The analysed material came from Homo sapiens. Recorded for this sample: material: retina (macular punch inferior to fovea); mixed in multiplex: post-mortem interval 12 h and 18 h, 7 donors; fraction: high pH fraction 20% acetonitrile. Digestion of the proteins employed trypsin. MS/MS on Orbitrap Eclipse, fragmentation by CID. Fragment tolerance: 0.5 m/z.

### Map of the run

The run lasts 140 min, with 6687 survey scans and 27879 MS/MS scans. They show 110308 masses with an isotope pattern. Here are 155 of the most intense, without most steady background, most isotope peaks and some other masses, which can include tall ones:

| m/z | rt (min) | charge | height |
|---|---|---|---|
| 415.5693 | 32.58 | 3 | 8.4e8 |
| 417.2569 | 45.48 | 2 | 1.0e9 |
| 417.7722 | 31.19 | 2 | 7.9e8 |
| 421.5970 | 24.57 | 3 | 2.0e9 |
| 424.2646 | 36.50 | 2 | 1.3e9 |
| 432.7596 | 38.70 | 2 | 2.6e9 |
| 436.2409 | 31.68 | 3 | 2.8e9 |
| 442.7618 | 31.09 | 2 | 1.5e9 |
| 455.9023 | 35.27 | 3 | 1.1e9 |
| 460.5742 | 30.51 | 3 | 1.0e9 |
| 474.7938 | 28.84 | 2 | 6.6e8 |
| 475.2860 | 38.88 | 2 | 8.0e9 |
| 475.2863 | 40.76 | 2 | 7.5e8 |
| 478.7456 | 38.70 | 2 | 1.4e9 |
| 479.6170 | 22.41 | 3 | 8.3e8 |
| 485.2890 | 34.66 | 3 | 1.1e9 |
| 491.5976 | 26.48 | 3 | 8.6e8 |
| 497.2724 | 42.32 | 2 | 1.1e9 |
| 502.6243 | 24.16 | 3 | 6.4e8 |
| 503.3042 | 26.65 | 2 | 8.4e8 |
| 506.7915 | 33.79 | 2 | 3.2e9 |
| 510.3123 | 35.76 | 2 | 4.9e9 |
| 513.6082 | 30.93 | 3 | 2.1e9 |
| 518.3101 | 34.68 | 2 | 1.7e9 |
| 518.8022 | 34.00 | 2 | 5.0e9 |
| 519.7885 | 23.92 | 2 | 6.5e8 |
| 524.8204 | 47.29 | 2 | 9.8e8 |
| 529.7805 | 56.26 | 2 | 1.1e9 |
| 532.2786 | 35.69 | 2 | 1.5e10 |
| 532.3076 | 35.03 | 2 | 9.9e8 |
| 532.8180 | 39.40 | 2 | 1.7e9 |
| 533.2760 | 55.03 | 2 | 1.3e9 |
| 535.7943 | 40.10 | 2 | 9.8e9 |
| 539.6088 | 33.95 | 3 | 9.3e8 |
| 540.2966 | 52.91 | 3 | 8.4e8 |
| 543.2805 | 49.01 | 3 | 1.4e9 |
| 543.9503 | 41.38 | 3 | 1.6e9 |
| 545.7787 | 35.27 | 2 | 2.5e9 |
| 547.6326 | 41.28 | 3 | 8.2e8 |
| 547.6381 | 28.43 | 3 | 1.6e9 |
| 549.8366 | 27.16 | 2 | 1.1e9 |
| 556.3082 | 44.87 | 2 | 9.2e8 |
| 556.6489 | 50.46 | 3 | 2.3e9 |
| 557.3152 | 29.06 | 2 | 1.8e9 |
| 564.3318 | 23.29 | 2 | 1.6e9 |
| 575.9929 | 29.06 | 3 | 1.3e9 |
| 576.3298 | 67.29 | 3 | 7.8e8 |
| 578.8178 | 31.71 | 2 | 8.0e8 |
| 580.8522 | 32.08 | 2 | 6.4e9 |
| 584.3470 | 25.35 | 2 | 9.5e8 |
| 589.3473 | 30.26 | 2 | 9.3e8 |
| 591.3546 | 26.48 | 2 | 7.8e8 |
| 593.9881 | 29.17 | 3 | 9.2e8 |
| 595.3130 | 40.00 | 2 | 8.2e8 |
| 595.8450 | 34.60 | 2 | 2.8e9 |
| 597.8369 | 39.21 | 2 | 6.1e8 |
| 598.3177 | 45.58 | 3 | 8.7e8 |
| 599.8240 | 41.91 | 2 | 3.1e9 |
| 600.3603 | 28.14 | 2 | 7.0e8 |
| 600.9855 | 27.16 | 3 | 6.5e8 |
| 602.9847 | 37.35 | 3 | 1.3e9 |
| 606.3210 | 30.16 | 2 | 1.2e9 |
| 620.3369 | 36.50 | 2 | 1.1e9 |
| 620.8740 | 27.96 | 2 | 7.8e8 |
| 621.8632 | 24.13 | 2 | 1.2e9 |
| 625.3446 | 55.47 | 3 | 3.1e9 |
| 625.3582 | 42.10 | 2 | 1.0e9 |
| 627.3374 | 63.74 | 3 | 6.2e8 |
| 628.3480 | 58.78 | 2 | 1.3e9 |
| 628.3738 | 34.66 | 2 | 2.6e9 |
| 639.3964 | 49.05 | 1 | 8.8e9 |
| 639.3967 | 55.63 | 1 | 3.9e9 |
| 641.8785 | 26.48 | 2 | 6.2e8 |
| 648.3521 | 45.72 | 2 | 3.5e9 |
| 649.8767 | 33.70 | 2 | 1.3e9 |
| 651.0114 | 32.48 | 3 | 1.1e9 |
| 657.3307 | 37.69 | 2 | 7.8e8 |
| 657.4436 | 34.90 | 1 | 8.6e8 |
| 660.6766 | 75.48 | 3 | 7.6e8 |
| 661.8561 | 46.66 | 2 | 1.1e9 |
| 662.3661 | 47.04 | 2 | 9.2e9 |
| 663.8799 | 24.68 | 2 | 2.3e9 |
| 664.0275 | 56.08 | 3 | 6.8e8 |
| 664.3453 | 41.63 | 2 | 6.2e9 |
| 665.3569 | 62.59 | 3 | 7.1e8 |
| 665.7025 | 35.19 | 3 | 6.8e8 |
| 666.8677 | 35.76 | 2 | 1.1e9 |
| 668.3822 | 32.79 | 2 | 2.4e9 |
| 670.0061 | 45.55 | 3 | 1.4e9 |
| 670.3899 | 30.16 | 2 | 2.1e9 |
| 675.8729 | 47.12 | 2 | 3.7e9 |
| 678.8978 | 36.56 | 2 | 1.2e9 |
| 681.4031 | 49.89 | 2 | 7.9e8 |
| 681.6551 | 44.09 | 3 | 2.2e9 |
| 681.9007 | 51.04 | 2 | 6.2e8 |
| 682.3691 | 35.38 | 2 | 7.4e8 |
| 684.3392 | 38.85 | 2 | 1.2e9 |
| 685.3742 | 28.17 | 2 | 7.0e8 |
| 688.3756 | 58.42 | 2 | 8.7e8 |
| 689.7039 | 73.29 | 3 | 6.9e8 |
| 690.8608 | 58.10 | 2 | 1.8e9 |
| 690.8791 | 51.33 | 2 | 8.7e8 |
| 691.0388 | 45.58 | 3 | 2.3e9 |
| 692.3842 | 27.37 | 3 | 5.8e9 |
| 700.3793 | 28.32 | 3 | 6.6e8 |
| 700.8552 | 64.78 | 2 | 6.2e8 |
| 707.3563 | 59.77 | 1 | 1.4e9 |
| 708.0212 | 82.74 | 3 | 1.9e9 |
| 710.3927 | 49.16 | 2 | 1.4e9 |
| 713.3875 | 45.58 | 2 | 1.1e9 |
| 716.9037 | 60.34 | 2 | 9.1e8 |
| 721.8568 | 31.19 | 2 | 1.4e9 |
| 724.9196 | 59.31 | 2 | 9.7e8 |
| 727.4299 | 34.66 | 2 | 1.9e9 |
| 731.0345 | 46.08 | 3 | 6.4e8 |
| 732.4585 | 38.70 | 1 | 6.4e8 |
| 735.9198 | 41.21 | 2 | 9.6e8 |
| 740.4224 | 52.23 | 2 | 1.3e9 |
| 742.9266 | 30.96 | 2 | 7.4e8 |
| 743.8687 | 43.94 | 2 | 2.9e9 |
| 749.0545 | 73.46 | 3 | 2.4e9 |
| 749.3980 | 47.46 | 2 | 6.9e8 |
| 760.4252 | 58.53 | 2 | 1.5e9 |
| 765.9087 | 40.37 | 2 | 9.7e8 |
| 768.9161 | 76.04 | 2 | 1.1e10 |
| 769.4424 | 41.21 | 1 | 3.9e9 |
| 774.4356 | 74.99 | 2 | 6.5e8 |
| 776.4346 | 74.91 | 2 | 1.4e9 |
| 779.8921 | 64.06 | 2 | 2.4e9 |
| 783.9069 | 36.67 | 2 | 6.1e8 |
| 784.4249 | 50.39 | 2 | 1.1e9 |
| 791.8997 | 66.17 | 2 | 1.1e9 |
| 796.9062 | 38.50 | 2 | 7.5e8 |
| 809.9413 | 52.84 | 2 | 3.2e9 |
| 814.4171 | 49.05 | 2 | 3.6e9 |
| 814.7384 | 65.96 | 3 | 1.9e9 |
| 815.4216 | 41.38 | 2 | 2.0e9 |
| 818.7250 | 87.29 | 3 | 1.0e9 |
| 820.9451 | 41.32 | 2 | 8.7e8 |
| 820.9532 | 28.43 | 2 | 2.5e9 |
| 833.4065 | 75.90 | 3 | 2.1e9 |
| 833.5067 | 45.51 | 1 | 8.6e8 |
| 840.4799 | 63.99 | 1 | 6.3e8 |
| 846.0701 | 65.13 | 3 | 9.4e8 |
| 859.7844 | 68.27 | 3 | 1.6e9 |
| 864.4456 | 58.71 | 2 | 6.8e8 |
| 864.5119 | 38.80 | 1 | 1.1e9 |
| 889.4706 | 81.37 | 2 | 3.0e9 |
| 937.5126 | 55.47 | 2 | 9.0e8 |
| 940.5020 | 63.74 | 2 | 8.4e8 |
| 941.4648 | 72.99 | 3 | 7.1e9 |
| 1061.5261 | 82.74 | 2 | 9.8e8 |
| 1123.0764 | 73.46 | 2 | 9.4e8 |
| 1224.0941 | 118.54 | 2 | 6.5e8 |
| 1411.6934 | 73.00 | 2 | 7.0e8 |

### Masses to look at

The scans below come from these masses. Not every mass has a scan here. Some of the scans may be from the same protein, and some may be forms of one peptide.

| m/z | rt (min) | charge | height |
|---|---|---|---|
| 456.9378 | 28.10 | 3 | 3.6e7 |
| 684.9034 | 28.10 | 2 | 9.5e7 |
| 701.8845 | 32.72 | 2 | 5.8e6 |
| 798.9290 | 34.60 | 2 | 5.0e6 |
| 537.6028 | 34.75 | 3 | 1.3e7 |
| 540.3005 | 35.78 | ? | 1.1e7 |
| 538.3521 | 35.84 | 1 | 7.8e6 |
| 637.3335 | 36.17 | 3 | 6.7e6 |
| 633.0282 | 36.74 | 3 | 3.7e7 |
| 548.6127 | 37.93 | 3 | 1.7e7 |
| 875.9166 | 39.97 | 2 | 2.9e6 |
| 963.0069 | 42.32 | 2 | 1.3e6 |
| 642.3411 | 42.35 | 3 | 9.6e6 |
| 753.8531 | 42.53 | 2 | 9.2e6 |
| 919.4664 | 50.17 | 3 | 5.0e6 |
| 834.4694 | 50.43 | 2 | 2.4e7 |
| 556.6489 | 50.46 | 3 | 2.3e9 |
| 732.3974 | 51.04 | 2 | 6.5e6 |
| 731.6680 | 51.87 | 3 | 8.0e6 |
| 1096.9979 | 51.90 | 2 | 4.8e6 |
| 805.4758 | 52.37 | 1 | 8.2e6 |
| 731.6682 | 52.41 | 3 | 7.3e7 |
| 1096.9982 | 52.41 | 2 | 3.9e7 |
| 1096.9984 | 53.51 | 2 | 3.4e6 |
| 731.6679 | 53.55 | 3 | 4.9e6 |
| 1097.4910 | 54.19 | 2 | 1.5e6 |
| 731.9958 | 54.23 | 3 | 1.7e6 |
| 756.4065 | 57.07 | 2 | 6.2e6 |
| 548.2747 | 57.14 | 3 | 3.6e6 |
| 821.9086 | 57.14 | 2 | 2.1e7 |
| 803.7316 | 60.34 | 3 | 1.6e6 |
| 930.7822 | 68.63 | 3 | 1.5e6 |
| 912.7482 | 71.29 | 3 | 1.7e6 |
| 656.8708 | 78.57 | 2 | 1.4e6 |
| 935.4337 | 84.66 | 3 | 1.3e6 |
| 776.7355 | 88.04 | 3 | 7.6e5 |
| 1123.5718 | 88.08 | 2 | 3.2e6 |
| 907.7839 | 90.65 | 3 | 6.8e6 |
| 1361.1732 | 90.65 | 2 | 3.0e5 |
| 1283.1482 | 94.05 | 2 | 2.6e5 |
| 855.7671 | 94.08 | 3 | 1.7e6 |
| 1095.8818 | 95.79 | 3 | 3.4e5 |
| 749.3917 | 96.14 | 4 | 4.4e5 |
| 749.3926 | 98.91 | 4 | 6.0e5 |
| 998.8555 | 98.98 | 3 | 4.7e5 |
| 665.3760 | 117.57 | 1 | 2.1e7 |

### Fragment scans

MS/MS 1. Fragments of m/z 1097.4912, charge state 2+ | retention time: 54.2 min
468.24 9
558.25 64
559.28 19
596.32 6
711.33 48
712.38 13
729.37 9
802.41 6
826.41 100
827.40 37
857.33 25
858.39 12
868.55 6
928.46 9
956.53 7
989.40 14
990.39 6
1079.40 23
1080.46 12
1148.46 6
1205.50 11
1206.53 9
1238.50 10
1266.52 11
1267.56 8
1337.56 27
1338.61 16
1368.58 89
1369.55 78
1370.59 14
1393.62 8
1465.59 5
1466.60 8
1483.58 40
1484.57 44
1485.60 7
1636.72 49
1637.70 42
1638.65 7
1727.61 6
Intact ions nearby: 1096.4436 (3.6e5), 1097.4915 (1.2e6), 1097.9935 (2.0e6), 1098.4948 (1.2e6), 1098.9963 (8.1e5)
Match: [TMTpro]-YQDN[Deamidated]YGGYAPSDGYYR
Est. probability: 99%
Also possible: none
Source protein: Synaptic vesicle glycoprotein 2B (SV2B, Q7L1I2)
Peak annotations: 826.41 -> b4 | 1368.58 -> y12 | 1369.55 -> y12 13C | 558.25 -> y4 | 1636.72 -> b12 | 711.33 -> b3 | 1484.57 -> y13 13C | 1637.70 -> b12 13C | 1483.58 -> y13 | 827.40 -> b4 13C | 1337.56 -> b9 | 857.33 -> y7 | 559.28 -> y4 13C | 1338.61 -> b9 13C | 989.40 -> b5 | 712.38 -> b3 13C | 858.39 -> y7 13C | 1205.50 -> y11 | 1266.52 -> b8 | 1238.50 -> a8 | 928.46 -> y8 | 1206.53 -> y11 13C | 468.24 -> b1 | 1466.60 -> y13-NH3 | 1267.56 -> b8 13C | 596.32 -> b2 | 990.39 -> b5 13C | 1148.46 -> y10 | 1465.59 -> y13-H2O

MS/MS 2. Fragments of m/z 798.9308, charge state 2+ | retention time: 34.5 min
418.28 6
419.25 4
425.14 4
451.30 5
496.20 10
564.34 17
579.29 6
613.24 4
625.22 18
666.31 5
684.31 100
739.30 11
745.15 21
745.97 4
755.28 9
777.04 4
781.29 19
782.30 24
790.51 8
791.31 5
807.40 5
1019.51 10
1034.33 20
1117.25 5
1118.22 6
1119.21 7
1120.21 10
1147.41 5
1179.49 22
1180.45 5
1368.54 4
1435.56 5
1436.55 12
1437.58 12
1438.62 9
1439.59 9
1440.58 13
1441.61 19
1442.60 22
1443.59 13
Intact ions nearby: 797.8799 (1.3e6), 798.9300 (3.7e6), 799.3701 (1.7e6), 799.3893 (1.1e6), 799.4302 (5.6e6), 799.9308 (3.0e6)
Match: [TMTpro]-ISSSSGVSGVGAER
Est. probability: 45%
Also possible: [TMTpro]-LSSM[Oxidation]LAELEQR, probability 10%
Source protein: Calcium/calmodulin-dependent protein kinase type 1D (CAMK1D, Q8IU85), if the peptide is right
Peak annotations, assuming the first: 1179.49 -> y13 | 564.34 -> a3 | 418.28 -> b1 | 1180.45 -> y13 13C

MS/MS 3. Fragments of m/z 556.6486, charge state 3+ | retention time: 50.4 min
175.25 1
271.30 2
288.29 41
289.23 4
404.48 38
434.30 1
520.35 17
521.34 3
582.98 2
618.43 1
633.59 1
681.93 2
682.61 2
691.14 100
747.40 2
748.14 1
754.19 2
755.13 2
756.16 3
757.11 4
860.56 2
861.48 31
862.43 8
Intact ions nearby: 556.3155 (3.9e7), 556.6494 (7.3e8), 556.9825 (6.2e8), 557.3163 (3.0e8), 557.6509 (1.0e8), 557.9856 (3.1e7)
Match: [TMTpro]-TDLNYIAAVDLR
Est. probability: 90%
Also possible: none
Peak annotations: 691.14 -> b10++ | 288.29 -> y2

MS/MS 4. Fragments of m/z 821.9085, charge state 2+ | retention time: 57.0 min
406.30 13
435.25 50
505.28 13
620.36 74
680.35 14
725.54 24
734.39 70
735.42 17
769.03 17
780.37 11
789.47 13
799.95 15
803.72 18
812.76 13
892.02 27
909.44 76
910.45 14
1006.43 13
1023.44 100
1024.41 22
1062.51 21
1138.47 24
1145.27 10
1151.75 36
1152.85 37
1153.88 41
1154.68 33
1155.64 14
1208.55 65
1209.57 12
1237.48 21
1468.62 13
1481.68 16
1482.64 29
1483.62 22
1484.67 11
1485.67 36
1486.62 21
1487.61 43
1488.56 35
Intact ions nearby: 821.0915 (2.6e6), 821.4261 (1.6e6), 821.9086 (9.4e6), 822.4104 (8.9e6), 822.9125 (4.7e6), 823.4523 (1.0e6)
Match: [TMTpro]-TVDC[Carbamidomethyl]EPSDLFR
Est. probability: 99%
Also possible: none
Source protein: Phosphatidate cytidylyltransferase 2 (CDS2, O95674)
Peak annotations: 1023.44 -> y8 | 909.44 -> b5 | 620.36 -> b3 | 734.39 -> y6 | 1208.55 -> b8 | 435.25 -> y3 | 1138.47 -> y9 | 1024.41 -> y8 13C | 1237.48 -> y10 | 735.42 -> y6 13C | 910.45 -> b5 13C | 1468.62 -> b10 | 505.28 -> b2 | 812.76 -> precursor-H2O++ | 406.30 -> b1 | 1006.43 -> b6 | 1209.57 -> b8 13C | 780.37 -> b4

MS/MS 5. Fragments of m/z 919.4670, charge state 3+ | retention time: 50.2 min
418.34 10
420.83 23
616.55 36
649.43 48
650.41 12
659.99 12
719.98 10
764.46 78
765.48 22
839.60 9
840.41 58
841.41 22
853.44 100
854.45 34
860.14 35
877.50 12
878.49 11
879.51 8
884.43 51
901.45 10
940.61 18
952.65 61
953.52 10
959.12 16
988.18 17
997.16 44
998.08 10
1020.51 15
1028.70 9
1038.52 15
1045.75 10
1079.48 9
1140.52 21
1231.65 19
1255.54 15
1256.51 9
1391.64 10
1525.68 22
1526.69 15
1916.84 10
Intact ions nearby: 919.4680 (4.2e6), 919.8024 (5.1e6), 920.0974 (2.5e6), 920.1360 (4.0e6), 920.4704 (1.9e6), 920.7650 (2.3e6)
Match: [TMTpro]-SSC[Carbamidomethyl]TLPEGTNSSPQEIDPTK[TMTpro]
Est. probability: 90%
Also possible: none
Source protein: Transmembrane 9 superfamily member 4 (TM9SF4, Q92544)
Peak annotations: 853.44 -> b5 | 764.46 -> y4 | 952.65 -> y15++ | 649.43 -> y3 | 997.16 -> b16++ | 616.55 -> y8++ | 854.45 -> b5 13C | 1525.68 -> b12 | 765.48 -> y4 13C | 1231.65 -> y8 | 940.61 -> b15++ | 988.18 -> b16-H2O++ | 1526.69 -> b12 13C | 650.41 -> y3 13C | 877.50 -> y5 | 659.99 -> y9++ | 1045.75 -> b17-H2O++ | 719.98 -> b11++ | 1079.48 -> b7 | 839.60 -> y13++

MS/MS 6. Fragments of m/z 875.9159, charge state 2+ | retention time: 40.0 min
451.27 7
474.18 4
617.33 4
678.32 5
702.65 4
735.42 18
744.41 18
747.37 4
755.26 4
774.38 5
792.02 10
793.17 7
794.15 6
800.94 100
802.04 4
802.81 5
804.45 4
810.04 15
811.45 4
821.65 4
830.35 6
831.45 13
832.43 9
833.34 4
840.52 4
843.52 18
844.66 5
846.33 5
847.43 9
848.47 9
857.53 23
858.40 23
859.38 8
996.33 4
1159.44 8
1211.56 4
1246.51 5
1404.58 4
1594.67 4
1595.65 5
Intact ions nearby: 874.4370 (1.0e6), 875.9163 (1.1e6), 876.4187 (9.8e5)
Match: [TMTpro]-AANSC[Carbamidomethyl]TSYSGTTLN
Est. probability: 85%
Also possible: none
Source protein: LIM and calponin homology domains-containing protein 1 (LIMCH1, Q9UPQ0)
Peak annotations: 1159.44 -> b8 | 1246.51 -> b9 | 1404.58 -> b11 | 996.33 -> b7 | 755.26 -> y7

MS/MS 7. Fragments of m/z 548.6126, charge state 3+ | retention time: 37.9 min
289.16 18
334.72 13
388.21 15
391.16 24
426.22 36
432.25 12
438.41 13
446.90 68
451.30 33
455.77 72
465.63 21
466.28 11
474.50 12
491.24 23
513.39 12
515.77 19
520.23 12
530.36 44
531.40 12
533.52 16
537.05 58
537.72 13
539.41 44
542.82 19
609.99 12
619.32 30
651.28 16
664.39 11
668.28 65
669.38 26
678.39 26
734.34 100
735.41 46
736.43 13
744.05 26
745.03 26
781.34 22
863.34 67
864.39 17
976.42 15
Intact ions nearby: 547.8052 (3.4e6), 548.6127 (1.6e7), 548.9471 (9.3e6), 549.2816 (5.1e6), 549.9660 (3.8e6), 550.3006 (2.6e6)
Match: [TMTpro]-WQDELNQHNR
Est. probability: 99%
Also possible: none
Source protein: Cytosolic endo-beta-N-acetylglucosaminidase (ENGASE, Q8NFI3)
Peak annotations: 734.34 -> b3 | 455.77 -> y7++ | 863.34 -> b4 | 668.28 -> y5 | 426.22 -> y3 | 619.32 -> b2 | 678.39 -> b8++ | 669.38 -> y5 13C | 391.16 -> y6++ | 491.24 -> b1 | 781.34 -> y6 | 542.82 -> precursor-H2O+++ | 289.16 -> y2 | 864.39 -> b4 13C | 651.28 -> y5-NH3 | 976.42 -> b5 | 334.72 -> y5++ | 609.99 -> b7++ | 513.39 -> y8++

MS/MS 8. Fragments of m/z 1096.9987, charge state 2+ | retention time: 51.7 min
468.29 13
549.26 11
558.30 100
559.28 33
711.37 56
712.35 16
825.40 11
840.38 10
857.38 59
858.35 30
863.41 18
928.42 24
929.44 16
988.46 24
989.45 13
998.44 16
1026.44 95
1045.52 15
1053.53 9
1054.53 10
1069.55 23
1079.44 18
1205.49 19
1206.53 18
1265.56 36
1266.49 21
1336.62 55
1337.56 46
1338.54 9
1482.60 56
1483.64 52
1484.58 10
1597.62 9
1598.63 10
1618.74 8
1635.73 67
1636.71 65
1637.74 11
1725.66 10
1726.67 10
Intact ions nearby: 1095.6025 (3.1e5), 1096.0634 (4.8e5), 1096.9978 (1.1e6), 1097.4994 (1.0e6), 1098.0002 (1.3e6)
Relative to scan 1, this peptide measures about 0.98 Da lighter. Recurring here: scan 1's b1, b3, y4, y7, y8 and y11.
Match: [TMTpro]-YQDNYGGYAPSDGYYR
Est. probability: 99%
Also possible: none
Source protein: Synaptic vesicle glycoprotein 2B (SV2B, Q7L1I2)
Peak annotations: 558.30 -> y4 | 1635.73 -> b12 | 1636.71 -> b12 13C | 857.38 -> y7 | 711.37 -> b3 | 1482.60 -> y13 | 1336.62 -> b9 | 1483.64 -> y13 13C | 1337.56 -> b9 13C | 1265.56 -> b8 | 559.28 -> y4 13C | 858.35 -> y7 13C | 928.42 -> y8 | 988.46 -> b5 | 1266.49 -> b8 13C | 1205.49 -> y11 | 1206.53 -> y11 13C | 863.41 -> y15++ | 929.44 -> y8 13C | 712.35 -> b3 13C | 1045.52 -> b6 | 989.45 -> b5 13C | 468.29 -> b1 | 825.40 -> b4 | 840.38 -> y7-NH3 | 1726.67 -> y15 13C | 1598.63 -> y14 13C | 1725.66 -> y15 | 1597.62 -> y14 | 1618.74 -> b12-NH3

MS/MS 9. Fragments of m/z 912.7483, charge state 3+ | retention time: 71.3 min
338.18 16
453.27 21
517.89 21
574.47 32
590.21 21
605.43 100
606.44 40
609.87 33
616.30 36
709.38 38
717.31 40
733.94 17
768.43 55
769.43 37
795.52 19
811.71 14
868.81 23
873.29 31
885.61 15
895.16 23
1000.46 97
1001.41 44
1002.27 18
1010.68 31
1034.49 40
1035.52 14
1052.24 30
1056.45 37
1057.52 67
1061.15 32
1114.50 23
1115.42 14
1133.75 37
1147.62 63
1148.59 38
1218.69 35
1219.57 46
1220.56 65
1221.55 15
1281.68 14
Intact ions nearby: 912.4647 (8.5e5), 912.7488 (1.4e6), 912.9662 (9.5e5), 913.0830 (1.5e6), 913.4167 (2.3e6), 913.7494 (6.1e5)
Match: [TMTpro]-WM[Oxidation]APEVIAC[Carbamidomethyl]DENPDATYDYR
Est. probability: 90%
Also possible: none
Source protein: Misshapen-like kinase 1 (MINK1, Q8N4C8) (or a close relative)
Peak annotations: 1000.46 -> y8 | 1147.62 -> b7 | 1001.41 -> y8 13C | 1034.49 -> b6 | 717.31 -> y5 | 1148.59 -> b7 13C | 709.38 -> b3 | 1133.75 -> b17-H2O++ | 616.30 -> y4 | 1218.69 -> b8 | 1061.15 -> b16++ | 1010.68 -> b15++ | 1052.24 -> b16-H2O++ | 1114.50 -> y9 | 868.81 -> b12++ | 517.89 -> b6++ | 453.27 -> y3 | 795.52 -> y13++ | 338.18 -> y2 | 1035.52 -> b6 13C | 1115.42 -> y9 13C | 811.71 -> b11++ | 1281.68 -> b19++

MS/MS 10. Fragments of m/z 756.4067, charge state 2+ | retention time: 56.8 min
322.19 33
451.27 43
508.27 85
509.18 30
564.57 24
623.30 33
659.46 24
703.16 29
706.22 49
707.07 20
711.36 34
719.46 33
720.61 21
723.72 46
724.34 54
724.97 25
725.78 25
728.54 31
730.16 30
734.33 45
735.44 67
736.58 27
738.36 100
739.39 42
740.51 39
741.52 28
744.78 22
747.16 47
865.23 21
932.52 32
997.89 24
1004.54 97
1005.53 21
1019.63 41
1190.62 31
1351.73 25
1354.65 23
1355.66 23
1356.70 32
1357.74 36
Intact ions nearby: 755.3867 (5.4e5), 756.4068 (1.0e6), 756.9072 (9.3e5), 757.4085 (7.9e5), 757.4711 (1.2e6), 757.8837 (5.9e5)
Match: [TMTpro]-LQITEN[Deamidated]GEFR
Est. probability: 98%
Also possible: none
Source protein: Disabled homolog 2-interacting protein (DAB2IP, Q5VWQ8) (or a close relative)
Peak annotations: 1004.54 -> b6 | 508.27 -> y4 | 747.16 -> precursor-H2O++ | 451.27 -> y3 | 322.19 -> y2 | 623.30 -> y5 | 1190.62 -> b8 | 509.18 -> y4 13C | 659.46 -> b3 | 1005.53 -> b6 13C

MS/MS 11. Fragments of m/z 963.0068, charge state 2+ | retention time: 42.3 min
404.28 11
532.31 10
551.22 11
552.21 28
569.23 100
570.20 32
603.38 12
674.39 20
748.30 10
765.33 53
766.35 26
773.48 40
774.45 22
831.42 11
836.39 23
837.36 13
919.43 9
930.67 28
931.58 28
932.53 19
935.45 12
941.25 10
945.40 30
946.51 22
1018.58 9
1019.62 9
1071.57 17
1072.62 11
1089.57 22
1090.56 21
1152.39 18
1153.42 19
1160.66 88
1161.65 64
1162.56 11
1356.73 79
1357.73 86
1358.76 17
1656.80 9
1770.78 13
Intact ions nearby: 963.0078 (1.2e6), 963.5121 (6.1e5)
Match: [TMTpro]-VQAAVGTSAAPVPSDNH
Est. probability: 99%
Also possible: none
Source protein: Apolipoprotein E (APOE, P02649)
Peak annotations: 569.23 -> y5 | 1160.66 -> b10 | 1356.73 -> b12 | 1161.65 -> b10 13C | 765.33 -> y7 | 773.48 -> b5 | 570.20 -> y5 13C | 931.58 -> b7 | 552.21 -> y5-NH3 | 766.35 -> y7 13C | 836.39 -> y8 | 1089.57 -> b9 | 774.45 -> b5 13C | 674.39 -> b4 | 932.53 -> b7 13C | 1152.39 -> y12 | 1071.57 -> b9-H2O | 837.36 -> y8 13C | 603.38 -> b3 | 551.22 -> y5-H2O | 404.28 -> b1 | 748.30 -> y7-NH3 | 532.31 -> b2 | 1018.58 -> b8

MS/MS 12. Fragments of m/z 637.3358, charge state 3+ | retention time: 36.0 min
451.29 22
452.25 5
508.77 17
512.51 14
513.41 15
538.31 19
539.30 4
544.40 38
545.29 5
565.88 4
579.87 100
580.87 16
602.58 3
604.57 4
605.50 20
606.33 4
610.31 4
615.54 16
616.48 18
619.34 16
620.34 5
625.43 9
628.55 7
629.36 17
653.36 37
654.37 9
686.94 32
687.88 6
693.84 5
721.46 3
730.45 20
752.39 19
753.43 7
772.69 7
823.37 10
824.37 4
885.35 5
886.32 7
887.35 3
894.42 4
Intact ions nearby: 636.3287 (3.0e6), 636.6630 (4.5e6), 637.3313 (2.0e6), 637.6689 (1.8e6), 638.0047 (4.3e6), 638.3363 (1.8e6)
Match: [TMTpro]-DHAEMQAAVDSK[TMTpro]
Est. probability: 99%
Also possible: none
Source protein: Disabled homolog 2-interacting protein (DAB2IP, Q5VWQ8)
Peak annotations: 579.87 -> b8++ | 544.40 -> b7++ | 653.36 -> y3 | 686.94 -> b10++ | 451.29 -> y1 | 730.45 -> b11++ | 752.39 -> y4 | 538.31 -> y2 | 508.77 -> b6++ | 629.36 -> b9++ | 823.37 -> y5 | 654.37 -> y3 13C | 753.43 -> y4 13C | 452.25 -> y1 13C | 824.37 -> y5 13C | 610.31 -> b3-H2O | 894.42 -> y6

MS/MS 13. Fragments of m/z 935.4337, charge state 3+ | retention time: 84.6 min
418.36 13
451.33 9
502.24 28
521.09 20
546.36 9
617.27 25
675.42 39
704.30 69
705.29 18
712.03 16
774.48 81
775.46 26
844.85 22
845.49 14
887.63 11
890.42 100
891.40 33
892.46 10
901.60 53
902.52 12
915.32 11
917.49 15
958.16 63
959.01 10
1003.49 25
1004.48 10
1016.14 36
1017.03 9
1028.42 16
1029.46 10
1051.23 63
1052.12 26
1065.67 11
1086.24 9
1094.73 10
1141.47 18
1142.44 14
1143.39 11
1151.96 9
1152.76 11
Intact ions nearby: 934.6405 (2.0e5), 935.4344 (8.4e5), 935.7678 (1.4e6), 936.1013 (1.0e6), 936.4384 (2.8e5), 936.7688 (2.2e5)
Match: [TMTpro]-LQEVPHEGPMC[Trioxidation]DLLWSDPDDR
Est. probability: 85%
Also possible: none
Source protein: Serine/threonine-protein phosphatase 2A catalytic subunit beta isoform (PPP2CB, P62714) (or a close relative)
Peak annotations: 890.42 -> y7 | 774.48 -> b4 | 704.30 -> y6 | 958.16 -> b14++ | 1051.23 -> b15++ | 901.60 -> b13++ | 675.42 -> b3 | 1016.14 -> y17++ | 891.40 -> y7 13C | 502.24 -> y4 | 775.46 -> b4 13C | 1003.49 -> y8 | 617.27 -> y5 | 844.85 -> b12++ | 705.29 -> y6 13C | 712.03 -> b10++ | 418.36 -> b1 | 1065.67 -> y18++ | 1004.48 -> y8 13C | 1094.73 -> b16++ | 1151.96 -> b17++ | 546.36 -> b2

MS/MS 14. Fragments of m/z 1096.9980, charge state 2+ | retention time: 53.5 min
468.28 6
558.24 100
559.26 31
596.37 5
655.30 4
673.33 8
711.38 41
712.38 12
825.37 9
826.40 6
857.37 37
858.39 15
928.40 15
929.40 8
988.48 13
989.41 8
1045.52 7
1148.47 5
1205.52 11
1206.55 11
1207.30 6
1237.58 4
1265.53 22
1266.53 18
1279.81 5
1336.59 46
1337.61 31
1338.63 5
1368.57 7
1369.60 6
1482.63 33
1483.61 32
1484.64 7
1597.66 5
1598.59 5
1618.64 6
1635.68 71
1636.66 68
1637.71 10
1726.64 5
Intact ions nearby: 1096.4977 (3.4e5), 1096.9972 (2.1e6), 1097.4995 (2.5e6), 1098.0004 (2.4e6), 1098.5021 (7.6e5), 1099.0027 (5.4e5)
The same precursor as scan 8, but 2 min later. The peaks in common include that scan's b9, b12, y4, y7, y8, y11, y13 and y14.
Match: [TMTpro]-YQDNYGGYAPSDGYYR
Est. probability: 99%
Also possible: none
Source protein: Synaptic vesicle glycoprotein 2B (SV2B, Q7L1I2)
Peak annotations: 558.24 -> y4 | 1635.68 -> b12 | 1636.66 -> b12 13C | 1336.59 -> b9 | 711.38 -> b3 | 857.37 -> y7 | 1482.63 -> y13 | 1483.61 -> y13 13C | 559.26 -> y4 13C | 1337.61 -> b9 13C | 1265.53 -> b8 | 1266.53 -> b8 13C | 928.40 -> y8 | 858.39 -> y7 13C | 988.48 -> b5 | 712.38 -> b3 13C | 1205.52 -> y11 | 825.37 -> b4 | 929.40 -> y8 13C | 989.41 -> b5 13C | 673.33 -> y5 | 1368.57 -> y12 | 1045.52 -> b6 | 468.28 -> b1 | 1369.60 -> y12 13C | 1618.64 -> b12-NH3 | 826.40 -> b4 13C | 596.37 -> b2 | 1598.59 -> y14 13C | 1597.66 -> y14 | 1148.47 -> y10 | 655.30 -> y5-H2O | 1237.58 -> a8

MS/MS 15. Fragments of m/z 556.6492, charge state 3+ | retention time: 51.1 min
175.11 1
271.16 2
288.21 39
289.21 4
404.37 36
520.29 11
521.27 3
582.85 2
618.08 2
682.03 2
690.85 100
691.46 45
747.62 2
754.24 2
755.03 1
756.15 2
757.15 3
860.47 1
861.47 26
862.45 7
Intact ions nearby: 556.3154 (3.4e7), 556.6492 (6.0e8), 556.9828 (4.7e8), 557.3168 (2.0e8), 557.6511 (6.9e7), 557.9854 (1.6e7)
Match: [TMTpro]-TDLNYIAAVDLR
Est. probability: 85%
Also possible: none
Peak annotations: 690.85 -> b10++ | 288.21 -> y2 | 747.62 -> b11++ | 175.11 -> y1

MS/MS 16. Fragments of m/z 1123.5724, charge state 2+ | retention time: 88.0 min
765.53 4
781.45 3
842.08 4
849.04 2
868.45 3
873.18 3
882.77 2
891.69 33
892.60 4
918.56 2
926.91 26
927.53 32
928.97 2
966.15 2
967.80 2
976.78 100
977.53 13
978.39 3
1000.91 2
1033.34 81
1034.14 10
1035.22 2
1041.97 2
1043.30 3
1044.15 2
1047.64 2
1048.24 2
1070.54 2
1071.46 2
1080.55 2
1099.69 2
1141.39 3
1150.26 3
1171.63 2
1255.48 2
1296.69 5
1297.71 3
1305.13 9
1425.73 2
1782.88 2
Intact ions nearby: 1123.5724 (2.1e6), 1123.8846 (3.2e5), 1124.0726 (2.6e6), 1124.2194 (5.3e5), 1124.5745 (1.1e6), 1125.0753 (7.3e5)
Match: [TMTpro]-QGQYSPM[Oxidation]AIEEQVAVIY
Est. probability: 80%
Also possible: [TMTpro]-QGQYSP[Oxidation]MAIEEQVAVIY, probability 5%
Source protein: ATP synthase F(1) complex subunit alpha, mitochondrial (ATP5F1A, P25705)
Peak annotations, assuming the first: 1296.69 -> b9 | 868.45 -> b5 | 781.45 -> b4 | 1297.71 -> b9 13C | 1425.73 -> b10

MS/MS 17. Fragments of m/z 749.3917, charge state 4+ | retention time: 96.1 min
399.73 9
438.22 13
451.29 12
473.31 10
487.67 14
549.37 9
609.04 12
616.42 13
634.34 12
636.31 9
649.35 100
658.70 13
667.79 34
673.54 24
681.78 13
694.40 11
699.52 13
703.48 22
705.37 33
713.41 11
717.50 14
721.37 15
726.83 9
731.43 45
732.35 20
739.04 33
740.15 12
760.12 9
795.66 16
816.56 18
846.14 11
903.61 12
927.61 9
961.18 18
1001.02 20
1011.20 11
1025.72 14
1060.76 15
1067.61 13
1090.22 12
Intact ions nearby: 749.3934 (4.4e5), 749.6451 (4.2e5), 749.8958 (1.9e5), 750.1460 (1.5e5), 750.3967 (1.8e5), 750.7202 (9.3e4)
Match: [TMTpro]-VLVTVEEDDTIMEELVDN[Deamidated]HGK[TMTpro]
Est. probability: 90%
Also possible: none
Source protein: N-acetylneuraminate-9-phosphate synthase (NANS, Q9NR45)
Peak annotations: 739.04 -> y10++ | 673.54 -> y9++ | 703.48 -> b10++ | 816.56 -> b5 | 961.18 -> y14++ | 795.66 -> y11++ | 1060.76 -> b16++ | 717.50 -> b4 | 1025.72 -> y15++ | 616.42 -> b3 | 699.52 -> b4-H2O | 438.22 -> y5++ | 451.29 -> y1 | 609.04 -> y8++ | 903.61 -> y13++ | 1090.22 -> y16++ | 1011.20 -> b15++ | 694.40 -> b10-H2O++ | 846.14 -> y12++ | 760.12 -> b11++ or y17+++ | 927.61 -> b6-H2O

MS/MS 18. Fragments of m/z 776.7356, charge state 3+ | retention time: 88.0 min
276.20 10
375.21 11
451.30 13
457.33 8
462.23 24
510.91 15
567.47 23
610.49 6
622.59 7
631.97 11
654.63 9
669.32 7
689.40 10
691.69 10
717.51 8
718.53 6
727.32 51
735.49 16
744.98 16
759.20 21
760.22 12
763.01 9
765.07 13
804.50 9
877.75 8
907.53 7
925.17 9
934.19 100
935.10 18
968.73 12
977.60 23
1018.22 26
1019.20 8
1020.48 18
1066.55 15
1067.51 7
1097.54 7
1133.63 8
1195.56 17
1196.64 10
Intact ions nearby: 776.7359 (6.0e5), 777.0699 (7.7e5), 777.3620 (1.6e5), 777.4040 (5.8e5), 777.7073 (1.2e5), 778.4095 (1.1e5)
Match: [TMTpro]-ETSIN[Deamidated]GLLEDFDNISVTR
Est. probability: 95%
Also possible: none
Source protein: Serine/threonine-protein kinase PAK 5 (PAK5, Q9P286)
Peak annotations: 934.19 -> b14++ | 1018.22 -> b16-H2O++ | 462.23 -> y4 | 567.47 -> b8++ | 977.60 -> b15++ | 1020.48 -> b7 | 1195.56 -> y10 | 735.49 -> b4 | 510.91 -> b7++ | 1066.55 -> y9 | 968.73 -> b15-H2O++ | 375.21 -> y3 | 631.97 -> b9++ | 1196.64 -> y10 13C | 689.40 -> y6 | 276.20 -> y2 | 925.17 -> b14-H2O++ | 763.01 -> b11++ | 804.50 -> y7 | 717.51 -> b4-H2O | 1133.63 -> b8 | 877.75 -> b13++ | 1067.51 -> y9 13C | 907.53 -> b6

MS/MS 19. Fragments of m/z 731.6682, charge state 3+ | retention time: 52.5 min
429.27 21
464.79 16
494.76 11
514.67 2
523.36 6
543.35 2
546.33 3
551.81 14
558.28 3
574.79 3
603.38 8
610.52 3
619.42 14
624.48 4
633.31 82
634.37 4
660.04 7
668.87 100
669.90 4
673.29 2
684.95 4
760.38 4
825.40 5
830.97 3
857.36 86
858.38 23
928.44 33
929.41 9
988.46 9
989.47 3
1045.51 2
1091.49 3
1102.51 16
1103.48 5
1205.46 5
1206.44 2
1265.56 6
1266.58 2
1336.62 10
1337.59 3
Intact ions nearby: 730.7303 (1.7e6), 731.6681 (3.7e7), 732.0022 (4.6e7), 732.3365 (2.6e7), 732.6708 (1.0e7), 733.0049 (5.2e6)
The same neutral mass as scan 8, in a different charge state. Shared peaks include scan 8's b4, b5, b6, b8, b9, y4, y7 and y11.
Match: [TMTpro]-YQDNYGGYAPSDGYYR
Est. probability: 99%
Also possible: none
Source protein: Synaptic vesicle glycoprotein 2B (SV2B, Q7L1I2)
Peak annotations: 668.87 -> b9++ | 857.36 -> y7 | 633.31 -> b8++ | 928.44 -> y8 or b14++ | 858.38 -> y7 13C | 429.27 -> y7++ | 1102.51 -> b7 | 464.79 -> y8++ | 551.81 -> b7++ | 494.76 -> b5++ | 1336.62 -> b9 | 988.46 -> b5 | 603.38 -> y11++ | 1265.56 -> b8 | 825.40 -> b4 | 1103.48 -> b7 13C | 1205.46 -> y11 | 684.95 -> y12++ | 760.38 -> y6 | 1337.59 -> b9 13C | 574.79 -> y10++ | 546.33 -> y9++ | 1091.49 -> y9 | 558.28 -> y4 | 989.47 -> b5 13C | 1266.58 -> b8 13C | 673.29 -> y5 | 1045.51 -> b6 | 1206.44 -> y11 13C

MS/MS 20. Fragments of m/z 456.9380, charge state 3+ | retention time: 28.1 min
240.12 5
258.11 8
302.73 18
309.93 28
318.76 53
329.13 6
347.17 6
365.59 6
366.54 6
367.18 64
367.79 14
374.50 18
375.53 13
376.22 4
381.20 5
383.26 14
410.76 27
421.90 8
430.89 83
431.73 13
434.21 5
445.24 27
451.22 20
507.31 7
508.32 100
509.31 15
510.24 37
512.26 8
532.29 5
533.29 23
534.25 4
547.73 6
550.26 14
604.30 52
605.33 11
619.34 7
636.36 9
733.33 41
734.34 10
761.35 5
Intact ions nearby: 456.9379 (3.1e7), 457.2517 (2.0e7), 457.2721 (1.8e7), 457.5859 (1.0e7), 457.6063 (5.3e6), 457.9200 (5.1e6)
Match: [TMTpro]-EVAEQGK[TMTpro]
Est. probability: 99%
Also possible: none
Source protein: Disks large homolog 4 (DLG4, P78352)
Peak annotations: 508.32 -> y2 | 367.18 -> b4++ | 318.76 -> y3++ | 604.30 -> b3 | 733.33 -> b4 | 533.29 -> b2 | 302.73 -> b3++ | 509.31 -> y2 13C | 383.26 -> y4++ | 605.33 -> b3 13C | 734.34 -> b4 13C | 636.36 -> y3 | 619.34 -> y3-NH3 | 534.25 -> b2 13C

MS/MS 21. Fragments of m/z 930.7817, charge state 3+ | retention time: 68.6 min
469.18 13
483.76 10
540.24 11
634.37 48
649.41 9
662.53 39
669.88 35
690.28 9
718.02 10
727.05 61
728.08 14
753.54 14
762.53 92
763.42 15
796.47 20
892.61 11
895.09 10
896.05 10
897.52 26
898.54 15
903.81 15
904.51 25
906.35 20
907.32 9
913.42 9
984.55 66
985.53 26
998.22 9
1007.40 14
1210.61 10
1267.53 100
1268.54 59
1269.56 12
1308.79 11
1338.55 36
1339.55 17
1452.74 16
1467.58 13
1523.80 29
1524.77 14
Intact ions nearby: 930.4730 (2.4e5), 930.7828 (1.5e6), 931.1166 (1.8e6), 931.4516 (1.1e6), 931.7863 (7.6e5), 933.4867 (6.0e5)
Match: [TMTpro]-SSGLFTSPEIEAPYTSEEEQER
Est. probability: 99%
Also possible: none
Source protein: Vacuolar fusion protein MON1 homolog A (MON1A, Q86VX9)
Peak annotations: 1267.53 -> y10 | 762.53 -> b12++ | 984.55 -> b7 | 727.05 -> b11++ | 1268.54 -> y10 13C | 634.37 -> y10++ | 662.53 -> b10++ | 1338.55 -> y11 | 669.88 -> y11++ | 1523.80 -> b12 | 985.53 -> b7 13C | 897.52 -> b6 | 906.35 -> y7 | 796.47 -> b5 | 1339.55 -> y11 13C | 1452.74 -> b11 | 898.54 -> b6 13C | 903.81 -> y15++ | 1007.40 -> y8 | 1524.77 -> b12 13C | 753.54 -> b12-H2O++ | 1467.58 -> y12 | 892.61 -> b14++ | 1308.79 -> b21++ | 1210.61 -> b9 | 718.02 -> b11-H2O++ | 895.09 -> y15-H2O++ | 649.41 -> b4 | 907.32 -> y7 13C | 690.28 -> y5 | 998.22 -> y17++

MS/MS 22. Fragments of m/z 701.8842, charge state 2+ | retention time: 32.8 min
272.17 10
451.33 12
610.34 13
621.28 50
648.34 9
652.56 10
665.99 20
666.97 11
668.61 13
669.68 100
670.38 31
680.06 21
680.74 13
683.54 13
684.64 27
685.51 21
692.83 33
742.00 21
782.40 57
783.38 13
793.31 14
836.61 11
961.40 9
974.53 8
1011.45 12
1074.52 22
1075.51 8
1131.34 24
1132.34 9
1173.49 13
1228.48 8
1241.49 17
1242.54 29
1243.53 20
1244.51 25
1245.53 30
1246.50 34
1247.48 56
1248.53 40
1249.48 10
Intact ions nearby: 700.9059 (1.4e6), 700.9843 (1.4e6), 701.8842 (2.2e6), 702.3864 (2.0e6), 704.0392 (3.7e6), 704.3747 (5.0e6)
Match: [TMTpro]-SGGDTAPALPGR
Est. probability: 98%
Also possible: none
Source protein: FERM, ARHGEF and pleckstrin domain-containing protein 2 (FARP2, O94887)
Peak annotations: 782.40 -> y8 | 621.28 -> b4 | 692.83 -> precursor-H2O++ | 1074.52 -> b9 | 793.31 -> b6 | 783.38 -> y8 13C | 610.34 -> y6 | 1011.45 -> y11 | 961.40 -> b8 | 1228.48 -> b11 | 1075.51 -> b9 13C

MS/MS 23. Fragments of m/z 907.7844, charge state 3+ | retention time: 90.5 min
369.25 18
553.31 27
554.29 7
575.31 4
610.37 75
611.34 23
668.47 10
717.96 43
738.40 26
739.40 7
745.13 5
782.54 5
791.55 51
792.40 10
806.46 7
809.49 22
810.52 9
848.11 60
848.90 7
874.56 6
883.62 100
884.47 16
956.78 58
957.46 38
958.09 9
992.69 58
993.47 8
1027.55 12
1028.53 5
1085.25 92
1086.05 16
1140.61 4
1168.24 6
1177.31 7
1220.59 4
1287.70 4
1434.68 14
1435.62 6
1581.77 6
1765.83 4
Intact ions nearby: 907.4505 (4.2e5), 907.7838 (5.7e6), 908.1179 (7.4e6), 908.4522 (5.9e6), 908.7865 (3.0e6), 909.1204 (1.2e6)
Match: [TMTpro]-AEEGDVDEADVFLAFAQGPSPPR
Est. probability: 99%
Also possible: none
Source protein: Small integral membrane protein 40 (SMIM40, Q5STR5)
Peak annotations: 883.62 -> b14++ | 1085.25 -> b18++ | 610.37 -> y6 | 848.11 -> b13++ | 992.69 -> b16++ | 956.78 -> b15++ | 791.55 -> b12++ | 717.96 -> b11++ | 553.31 -> y5 | 738.40 -> y7 | 611.34 -> y6 13C | 809.49 -> y8 | 369.25 -> y3 | 1434.68 -> b11 | 1027.55 -> y10 | 668.47 -> b10++ | 810.52 -> y8 13C | 1177.31 -> b20++ | 806.46 -> b5 | 739.40 -> y7 13C | 554.29 -> y5 13C | 1168.24 -> b20-H2O++ | 1581.77 -> b12 | 874.56 -> b14-H2O++ | 1435.62 -> b11 13C | 1028.53 -> y10 13C | 782.54 -> b12-H2O++ | 1765.83 -> b14 | 1220.59 -> b9 | 1287.70 -> y12 | 1140.61 -> y11 | 575.31 -> b8++

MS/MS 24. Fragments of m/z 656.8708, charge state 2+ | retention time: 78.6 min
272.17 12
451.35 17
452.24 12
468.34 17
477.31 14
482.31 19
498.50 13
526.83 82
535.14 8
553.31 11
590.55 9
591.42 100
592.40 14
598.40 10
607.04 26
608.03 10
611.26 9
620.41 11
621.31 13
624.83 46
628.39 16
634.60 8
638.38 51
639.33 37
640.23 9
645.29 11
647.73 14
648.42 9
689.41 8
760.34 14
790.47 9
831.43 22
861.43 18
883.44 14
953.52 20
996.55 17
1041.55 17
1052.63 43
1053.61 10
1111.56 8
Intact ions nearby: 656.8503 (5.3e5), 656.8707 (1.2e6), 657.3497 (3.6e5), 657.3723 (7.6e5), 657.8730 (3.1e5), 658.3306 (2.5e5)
Match: [TMTpro]-FTISEAVLE
Est. probability: 99%
Also possible: none
Source protein: LIM and calponin homology domains-containing protein 1 (LIMCH1, Q9UPQ0)
Peak annotations: 638.38 -> a3 | 1052.63 -> b7 | 953.52 -> b6 | 861.43 -> y8 | 760.34 -> y7 | 647.73 -> precursor-H2O++ | 452.24 -> b1 | 553.31 -> b2 | 1053.61 -> b7 13C

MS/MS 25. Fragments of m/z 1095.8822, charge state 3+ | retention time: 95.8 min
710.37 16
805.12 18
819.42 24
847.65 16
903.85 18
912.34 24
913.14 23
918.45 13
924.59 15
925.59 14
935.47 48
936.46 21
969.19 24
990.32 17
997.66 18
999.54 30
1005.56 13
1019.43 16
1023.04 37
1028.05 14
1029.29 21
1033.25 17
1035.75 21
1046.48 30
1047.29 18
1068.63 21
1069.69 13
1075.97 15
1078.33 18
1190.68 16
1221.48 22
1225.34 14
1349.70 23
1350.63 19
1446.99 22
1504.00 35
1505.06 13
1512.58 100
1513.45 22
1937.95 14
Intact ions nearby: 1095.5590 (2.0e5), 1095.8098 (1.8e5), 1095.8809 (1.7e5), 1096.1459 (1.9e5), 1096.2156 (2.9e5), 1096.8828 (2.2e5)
Match: [TMTpro]-TGTAEMSSILEER[Deamidated]ILGADTSVDLEETGR
Est. probability: 40%
Also possible: none
Source protein: ATP synthase F(1) complex subunit alpha, mitochondrial (ATP5F1A, P25705), if the peptide is right
Peak annotations: 969.19 -> b15++ | 912.34 -> b14++ | 819.42 -> y7 | 1349.70 -> y13 | 1221.48 -> y11 | 1350.63 -> y13 13C | 997.66 -> b16++ | 1033.25 -> b17++ | 1225.34 -> b21-H2O++ | 918.45 -> y8 | 1005.56 -> y9

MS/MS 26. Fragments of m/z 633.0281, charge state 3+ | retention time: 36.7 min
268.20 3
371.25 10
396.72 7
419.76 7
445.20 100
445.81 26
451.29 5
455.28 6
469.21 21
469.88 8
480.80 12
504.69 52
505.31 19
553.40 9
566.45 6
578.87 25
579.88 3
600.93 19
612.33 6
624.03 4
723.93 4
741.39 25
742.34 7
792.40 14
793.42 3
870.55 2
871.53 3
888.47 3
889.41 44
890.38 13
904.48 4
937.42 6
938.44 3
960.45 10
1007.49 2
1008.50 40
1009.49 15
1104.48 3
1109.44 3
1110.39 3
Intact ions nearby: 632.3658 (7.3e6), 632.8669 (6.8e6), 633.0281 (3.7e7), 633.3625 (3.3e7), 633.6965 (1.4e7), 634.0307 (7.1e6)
Match: [TMTpro]-VAHEPVAPPEDK[TMTpro]
Est. probability: 99%
Also possible: none
Source protein: Phosphatidate cytidylyltransferase 2 (CDS2, O95674)
Peak annotations: 445.20 -> y5++ | 504.69 -> b7++ | 889.41 -> y5 | 1008.50 -> b7 | 578.87 -> y8++ | 741.39 -> b4 | 469.21 -> b6++ | 1009.49 -> b7 13C | 792.40 -> y4 | 890.38 -> y5 13C | 480.80 -> y6++ | 371.25 -> b4++ | 960.45 -> y6 | 553.40 -> b8++ | 742.34 -> b4 13C | 419.76 -> b5++ | 396.72 -> y4++ | 937.42 -> b6 | 612.33 -> b3 | 451.29 -> y1 | 723.93 -> b11++ | 793.42 -> y4 13C | 871.53 -> y5-H2O | 938.44 -> b6 13C

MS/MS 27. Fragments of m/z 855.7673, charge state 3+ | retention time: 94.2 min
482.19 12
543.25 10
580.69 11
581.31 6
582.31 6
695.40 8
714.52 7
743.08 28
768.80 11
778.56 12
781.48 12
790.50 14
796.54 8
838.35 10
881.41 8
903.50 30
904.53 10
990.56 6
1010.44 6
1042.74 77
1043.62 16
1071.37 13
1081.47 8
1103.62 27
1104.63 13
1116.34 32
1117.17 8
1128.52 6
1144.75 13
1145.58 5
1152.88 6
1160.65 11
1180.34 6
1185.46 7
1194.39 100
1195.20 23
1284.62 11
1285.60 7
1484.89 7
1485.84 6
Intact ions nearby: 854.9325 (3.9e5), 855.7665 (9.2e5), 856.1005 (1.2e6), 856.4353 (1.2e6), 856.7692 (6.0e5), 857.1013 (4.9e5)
Match: [TMTpro]-EEQVISLGPQVAEGENVFGVC[Carbamidomethyl]
Est. probability: 99%
Also possible: none
Source protein: Small ribosomal subunit protein uS11 (RPS14, P62263)
Peak annotations: 1194.39 -> b20++ | 1042.74 -> b17++ | 1116.34 -> b18++ | 903.50 -> b5 | 743.08 -> b11++ | 1103.62 -> b7 | 790.50 -> b4 | 1104.63 -> b7 13C | 1144.75 -> b19++ | 778.56 -> b12++ | 482.19 -> y4 | 1160.65 -> b8 | 904.53 -> b5 13C | 1081.47 -> y10 | 695.40 -> y6 | 881.41 -> y8 | 1484.89 -> b11 | 1010.44 -> y9 | 1485.84 -> b11 13C | 581.31 -> y5 | 990.56 -> b6

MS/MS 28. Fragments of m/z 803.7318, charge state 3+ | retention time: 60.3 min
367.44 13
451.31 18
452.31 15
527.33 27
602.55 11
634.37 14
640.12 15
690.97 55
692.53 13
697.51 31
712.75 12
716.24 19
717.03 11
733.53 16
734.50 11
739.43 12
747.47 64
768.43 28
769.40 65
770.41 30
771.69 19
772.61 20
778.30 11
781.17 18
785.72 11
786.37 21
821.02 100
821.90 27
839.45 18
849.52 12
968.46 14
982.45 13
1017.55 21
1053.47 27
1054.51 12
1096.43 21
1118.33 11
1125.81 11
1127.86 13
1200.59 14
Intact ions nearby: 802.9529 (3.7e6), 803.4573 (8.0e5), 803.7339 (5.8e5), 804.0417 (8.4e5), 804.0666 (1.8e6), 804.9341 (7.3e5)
Match: [TMTpro]-FSAEQDAFLQEAQEQHAR
Est. probability: 99%
Also possible: none
Source protein: Pericentrin (PCNT, O95613)
Peak annotations: 768.43 -> y6 | 1053.47 -> b7 | 1096.43 -> y9 | 786.37 -> b11++ | 839.45 -> y7 | 1200.59 -> b8 | 968.46 -> y8 | 982.45 -> b6 | 1054.51 -> b7 13C | 849.52 -> b5-H2O | 739.43 -> b4 | 1118.33 -> b17++

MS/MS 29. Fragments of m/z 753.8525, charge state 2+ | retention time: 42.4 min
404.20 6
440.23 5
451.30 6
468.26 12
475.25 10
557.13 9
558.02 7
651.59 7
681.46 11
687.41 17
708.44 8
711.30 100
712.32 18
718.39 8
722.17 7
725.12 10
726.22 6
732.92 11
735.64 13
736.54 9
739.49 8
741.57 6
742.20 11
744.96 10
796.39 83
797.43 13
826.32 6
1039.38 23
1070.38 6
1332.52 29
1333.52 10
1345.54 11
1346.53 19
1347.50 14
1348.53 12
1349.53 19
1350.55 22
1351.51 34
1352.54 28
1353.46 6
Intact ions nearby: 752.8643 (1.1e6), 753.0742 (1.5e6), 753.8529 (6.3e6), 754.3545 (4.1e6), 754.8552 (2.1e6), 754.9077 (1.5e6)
Match: [TMTpro]-YGGVDGGC[Carbamidomethyl]FDR
Est. probability: 99%
Also possible: none
Source protein: DDB1- and CUL4-associated factor 1 (DCAF1, Q9Y4B6)
Peak annotations: 711.30 -> y6 | 796.39 -> b5 | 1332.52 -> b10 | 1039.38 -> y10 | 712.32 -> y6 13C | 797.43 -> b5 13C | 468.26 -> b1 | 681.46 -> b4 | 1333.52 -> b10 13C | 744.96 -> precursor-H2O++ | 826.32 -> y7 | 1070.38 -> b8 | 440.23 -> a1

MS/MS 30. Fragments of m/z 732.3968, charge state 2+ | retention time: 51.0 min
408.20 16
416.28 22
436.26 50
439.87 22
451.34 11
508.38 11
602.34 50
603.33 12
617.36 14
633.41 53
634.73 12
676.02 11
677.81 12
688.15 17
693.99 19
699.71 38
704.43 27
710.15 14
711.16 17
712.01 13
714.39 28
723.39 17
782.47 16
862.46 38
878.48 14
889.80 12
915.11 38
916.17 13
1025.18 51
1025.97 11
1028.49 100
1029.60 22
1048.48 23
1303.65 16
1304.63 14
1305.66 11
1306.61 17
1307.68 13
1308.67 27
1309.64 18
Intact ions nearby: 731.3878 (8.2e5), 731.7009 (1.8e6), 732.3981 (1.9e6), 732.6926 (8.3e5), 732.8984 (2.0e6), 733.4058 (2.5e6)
Match: [TMTpro]-MPITDADQIR
Est. probability: 90%
Also possible: none
Source protein: DDB1- and CUL4-associated factor 1 (DCAF1, Q9Y4B6)
Peak annotations: 1028.49 -> y9 | 436.26 -> b1 | 602.34 -> y5 | 862.46 -> b5 | 1048.48 -> b7 | 416.28 -> y3 | 1029.60 -> y9 13C | 723.39 -> precursor-H2O++ | 408.20 -> a1 | 603.33 -> y5 13C

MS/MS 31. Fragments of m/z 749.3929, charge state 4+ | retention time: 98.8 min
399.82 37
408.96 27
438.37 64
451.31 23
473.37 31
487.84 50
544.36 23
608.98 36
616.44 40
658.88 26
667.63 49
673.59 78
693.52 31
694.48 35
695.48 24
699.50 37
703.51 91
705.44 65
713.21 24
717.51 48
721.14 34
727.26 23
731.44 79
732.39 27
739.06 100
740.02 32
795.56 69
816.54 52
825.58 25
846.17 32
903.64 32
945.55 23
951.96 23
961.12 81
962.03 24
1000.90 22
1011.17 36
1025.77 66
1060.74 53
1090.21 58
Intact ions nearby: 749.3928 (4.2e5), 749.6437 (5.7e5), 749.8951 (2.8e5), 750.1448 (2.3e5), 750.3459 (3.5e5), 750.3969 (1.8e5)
The same precursor as scan 17, but 3 min later. The peaks in common include scan 17's y9++, y10++, y11++, y12++, y13++, y14++, y15++ and y16++.
Match: [TMTpro]-VLVTVEEDDTIMEELVDN[Deamidated]HGK[TMTpro]
Est. probability: 90%
Also possible: none
Source protein: N-acetylneuraminate-9-phosphate synthase (NANS, Q9NR45)
Peak annotations: 739.06 -> y10++ | 703.51 -> b10++ | 961.12 -> y14++ | 673.59 -> y9++ | 795.56 -> y11++ | 1025.77 -> y15++ | 1090.21 -> y16++ | 1060.74 -> b16++ | 816.54 -> b5 | 717.51 -> b4 | 616.44 -> b3 | 608.98 -> y8++ | 1011.17 -> b15++ | 694.48 -> b10-H2O++ | 903.64 -> y13++ | 846.17 -> y12++ | 408.96 -> b5++ | 825.58 -> b12++ | 544.36 -> y7++ | 727.26 -> y16+++ | 945.55 -> b6 | 451.31 -> y1 | 951.96 -> y14-H2O++

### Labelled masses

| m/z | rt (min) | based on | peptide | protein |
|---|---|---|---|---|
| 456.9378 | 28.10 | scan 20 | [TMTpro]-EVAEQGK[TMTpro] | DLG4 |
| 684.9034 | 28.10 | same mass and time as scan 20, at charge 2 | [TMTpro]-EVAEQGK[TMTpro] | DLG4 |
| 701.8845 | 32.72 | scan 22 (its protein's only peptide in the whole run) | [TMTpro]-SGGDTAPALPGR | FARP2 (rests on one peptide) |
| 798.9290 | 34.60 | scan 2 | [TMTpro]-ISSSSGVSGVGAER (only a guess) | CAMK1D, if the peptide is right |
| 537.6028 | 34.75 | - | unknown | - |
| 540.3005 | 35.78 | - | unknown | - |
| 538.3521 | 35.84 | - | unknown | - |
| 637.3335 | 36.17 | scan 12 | [TMTpro]-DHAEMQAAVDSK[TMTpro] | DAB2IP |
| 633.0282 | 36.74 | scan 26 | [TMTpro]-VAHEPVAPPEDK[TMTpro] | CDS2 |
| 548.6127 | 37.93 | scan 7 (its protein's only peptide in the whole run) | [TMTpro]-WQDELNQHNR | ENGASE (rests on one peptide) |
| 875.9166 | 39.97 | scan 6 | [TMTpro]-AANSC[Carbamidomethyl]TSYSGTTLN | LIMCH1 |
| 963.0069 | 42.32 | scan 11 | [TMTpro]-VQAAVGTSAAPVPSDNH | APOE |
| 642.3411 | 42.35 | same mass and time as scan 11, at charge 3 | [TMTpro]-VQAAVGTSAAPVPSDNH | APOE |
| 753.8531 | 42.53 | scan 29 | [TMTpro]-YGGVDGGC[Carbamidomethyl]FDR | DCAF1 |
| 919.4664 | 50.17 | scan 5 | [TMTpro]-SSC[Carbamidomethyl]TLPEGTNSSPQEIDPTK[TMTpro] | TM9SF4 |
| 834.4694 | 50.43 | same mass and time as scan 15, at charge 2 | [TMTpro]-TDLNYIAAVDLR | - |
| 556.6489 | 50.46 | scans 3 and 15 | [TMTpro]-TDLNYIAAVDLR | - |
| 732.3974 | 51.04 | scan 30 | [TMTpro]-MPITDADQIR | DCAF1 |
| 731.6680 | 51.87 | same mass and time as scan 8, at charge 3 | [TMTpro]-YQDNYGGYAPSDGYYR | SV2B |
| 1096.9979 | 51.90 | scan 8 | [TMTpro]-YQDNYGGYAPSDGYYR | SV2B |
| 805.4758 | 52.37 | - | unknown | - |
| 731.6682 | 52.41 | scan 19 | [TMTpro]-YQDNYGGYAPSDGYYR | SV2B |
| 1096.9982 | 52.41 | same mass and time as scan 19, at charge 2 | [TMTpro]-YQDNYGGYAPSDGYYR | SV2B |
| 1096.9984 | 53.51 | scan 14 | [TMTpro]-YQDNYGGYAPSDGYYR | SV2B |
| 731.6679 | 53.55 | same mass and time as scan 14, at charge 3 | [TMTpro]-YQDNYGGYAPSDGYYR | SV2B |
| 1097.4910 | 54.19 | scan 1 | [TMTpro]-YQDN[Deamidated]YGGYAPSDGYYR | SV2B |
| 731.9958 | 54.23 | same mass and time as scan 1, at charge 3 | [TMTpro]-YQDN[Deamidated]YGGYAPSDGYYR | SV2B |
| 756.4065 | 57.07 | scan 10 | [TMTpro]-LQITEN[Deamidated]GEFR | DAB2IP (or a close relative) |
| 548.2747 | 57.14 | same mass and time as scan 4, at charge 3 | [TMTpro]-TVDC[Carbamidomethyl]EPSDLFR | CDS2 |
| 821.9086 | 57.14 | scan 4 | [TMTpro]-TVDC[Carbamidomethyl]EPSDLFR | CDS2 |
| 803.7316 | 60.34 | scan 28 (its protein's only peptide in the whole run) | [TMTpro]-FSAEQDAFLQEAQEQHAR | PCNT (rests on one peptide) |
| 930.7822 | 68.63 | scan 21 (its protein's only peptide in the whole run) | [TMTpro]-SSGLFTSPEIEAPYTSEEEQER | MON1A (rests on one peptide) |
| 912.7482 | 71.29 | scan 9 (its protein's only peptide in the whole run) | [TMTpro]-WM[Oxidation]APEVIAC[Carbamidomethyl]DENPDATYDYR | MINK1 (or a close relative) (rests on one peptide) |
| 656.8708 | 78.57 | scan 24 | [TMTpro]-FTISEAVLE | LIMCH1 |
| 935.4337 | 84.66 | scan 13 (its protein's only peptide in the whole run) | [TMTpro]-LQEVPHEGPMC[Trioxidation]DLLWSDPDDR | PPP2CB (or a close relative) (rests on one peptide) |
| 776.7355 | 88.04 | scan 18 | [TMTpro]-ETSIN[Deamidated]GLLEDFDNISVTR | PAK5 |
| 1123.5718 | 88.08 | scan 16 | [TMTpro]-QGQYSPM[Oxidation]AIEEQVAVIY (site uncertain) | ATP5F1A |
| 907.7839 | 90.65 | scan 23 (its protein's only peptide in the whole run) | [TMTpro]-AEEGDVDEADVFLAFAQGPSPPR | SMIM40 (rests on one peptide) |
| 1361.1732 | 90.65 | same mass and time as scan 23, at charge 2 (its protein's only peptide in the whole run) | [TMTpro]-AEEGDVDEADVFLAFAQGPSPPR | SMIM40 (rests on one peptide) |
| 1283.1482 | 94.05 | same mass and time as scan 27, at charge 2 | [TMTpro]-EEQVISLGPQVAEGENVFGVC[Carbamidomethyl] | RPS14 |
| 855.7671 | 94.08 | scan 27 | [TMTpro]-EEQVISLGPQVAEGENVFGVC[Carbamidomethyl] | RPS14 |
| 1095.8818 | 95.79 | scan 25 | [TMTpro]-TGTAEMSSILEER[Deamidated]ILGADTSVDLEETGR (only a guess) | ATP5F1A, if the peptide is right |
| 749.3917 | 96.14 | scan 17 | [TMTpro]-VLVTVEEDDTIMEELVDN[Deamidated]HGK[TMTpro] | NANS |
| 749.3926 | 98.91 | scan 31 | [TMTpro]-VLVTVEEDDTIMEELVDN[Deamidated]HGK[TMTpro] | NANS |
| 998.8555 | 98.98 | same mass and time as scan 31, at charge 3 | [TMTpro]-VLVTVEEDDTIMEELVDN[Deamidated]HGK[TMTpro] | NANS |
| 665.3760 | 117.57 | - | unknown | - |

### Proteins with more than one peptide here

- Scans 4 and 26: 2 peptides of Phosphatidate cytidylyltransferase 2 (CDS2, O95674). These scans cover residues 8-19 and 301-311 of its 445 residues.
- Scans 6 and 24: 2 peptides of LIM and calponin homology domains-containing protein 1 (LIMCH1, Q9UPQ0). These scans cover residues 136-149 and 450-458 of its 1083 residues.
- Scans 10 and 12: 2 peptides of Disabled homolog 2-interacting protein (DAB2IP, Q5VWQ8). These scans cover residues 1116-1127 and 1175-1184 of its 1189 residues. 1 of the peptides could also come from a close relative.
- Scans 29 and 30: 2 peptides of DDB1- and CUL4-associated factor 1 (DCAF1, Q9Y4B6). These scans cover residues 746-755 and 1063-1073 of its 1507 residues.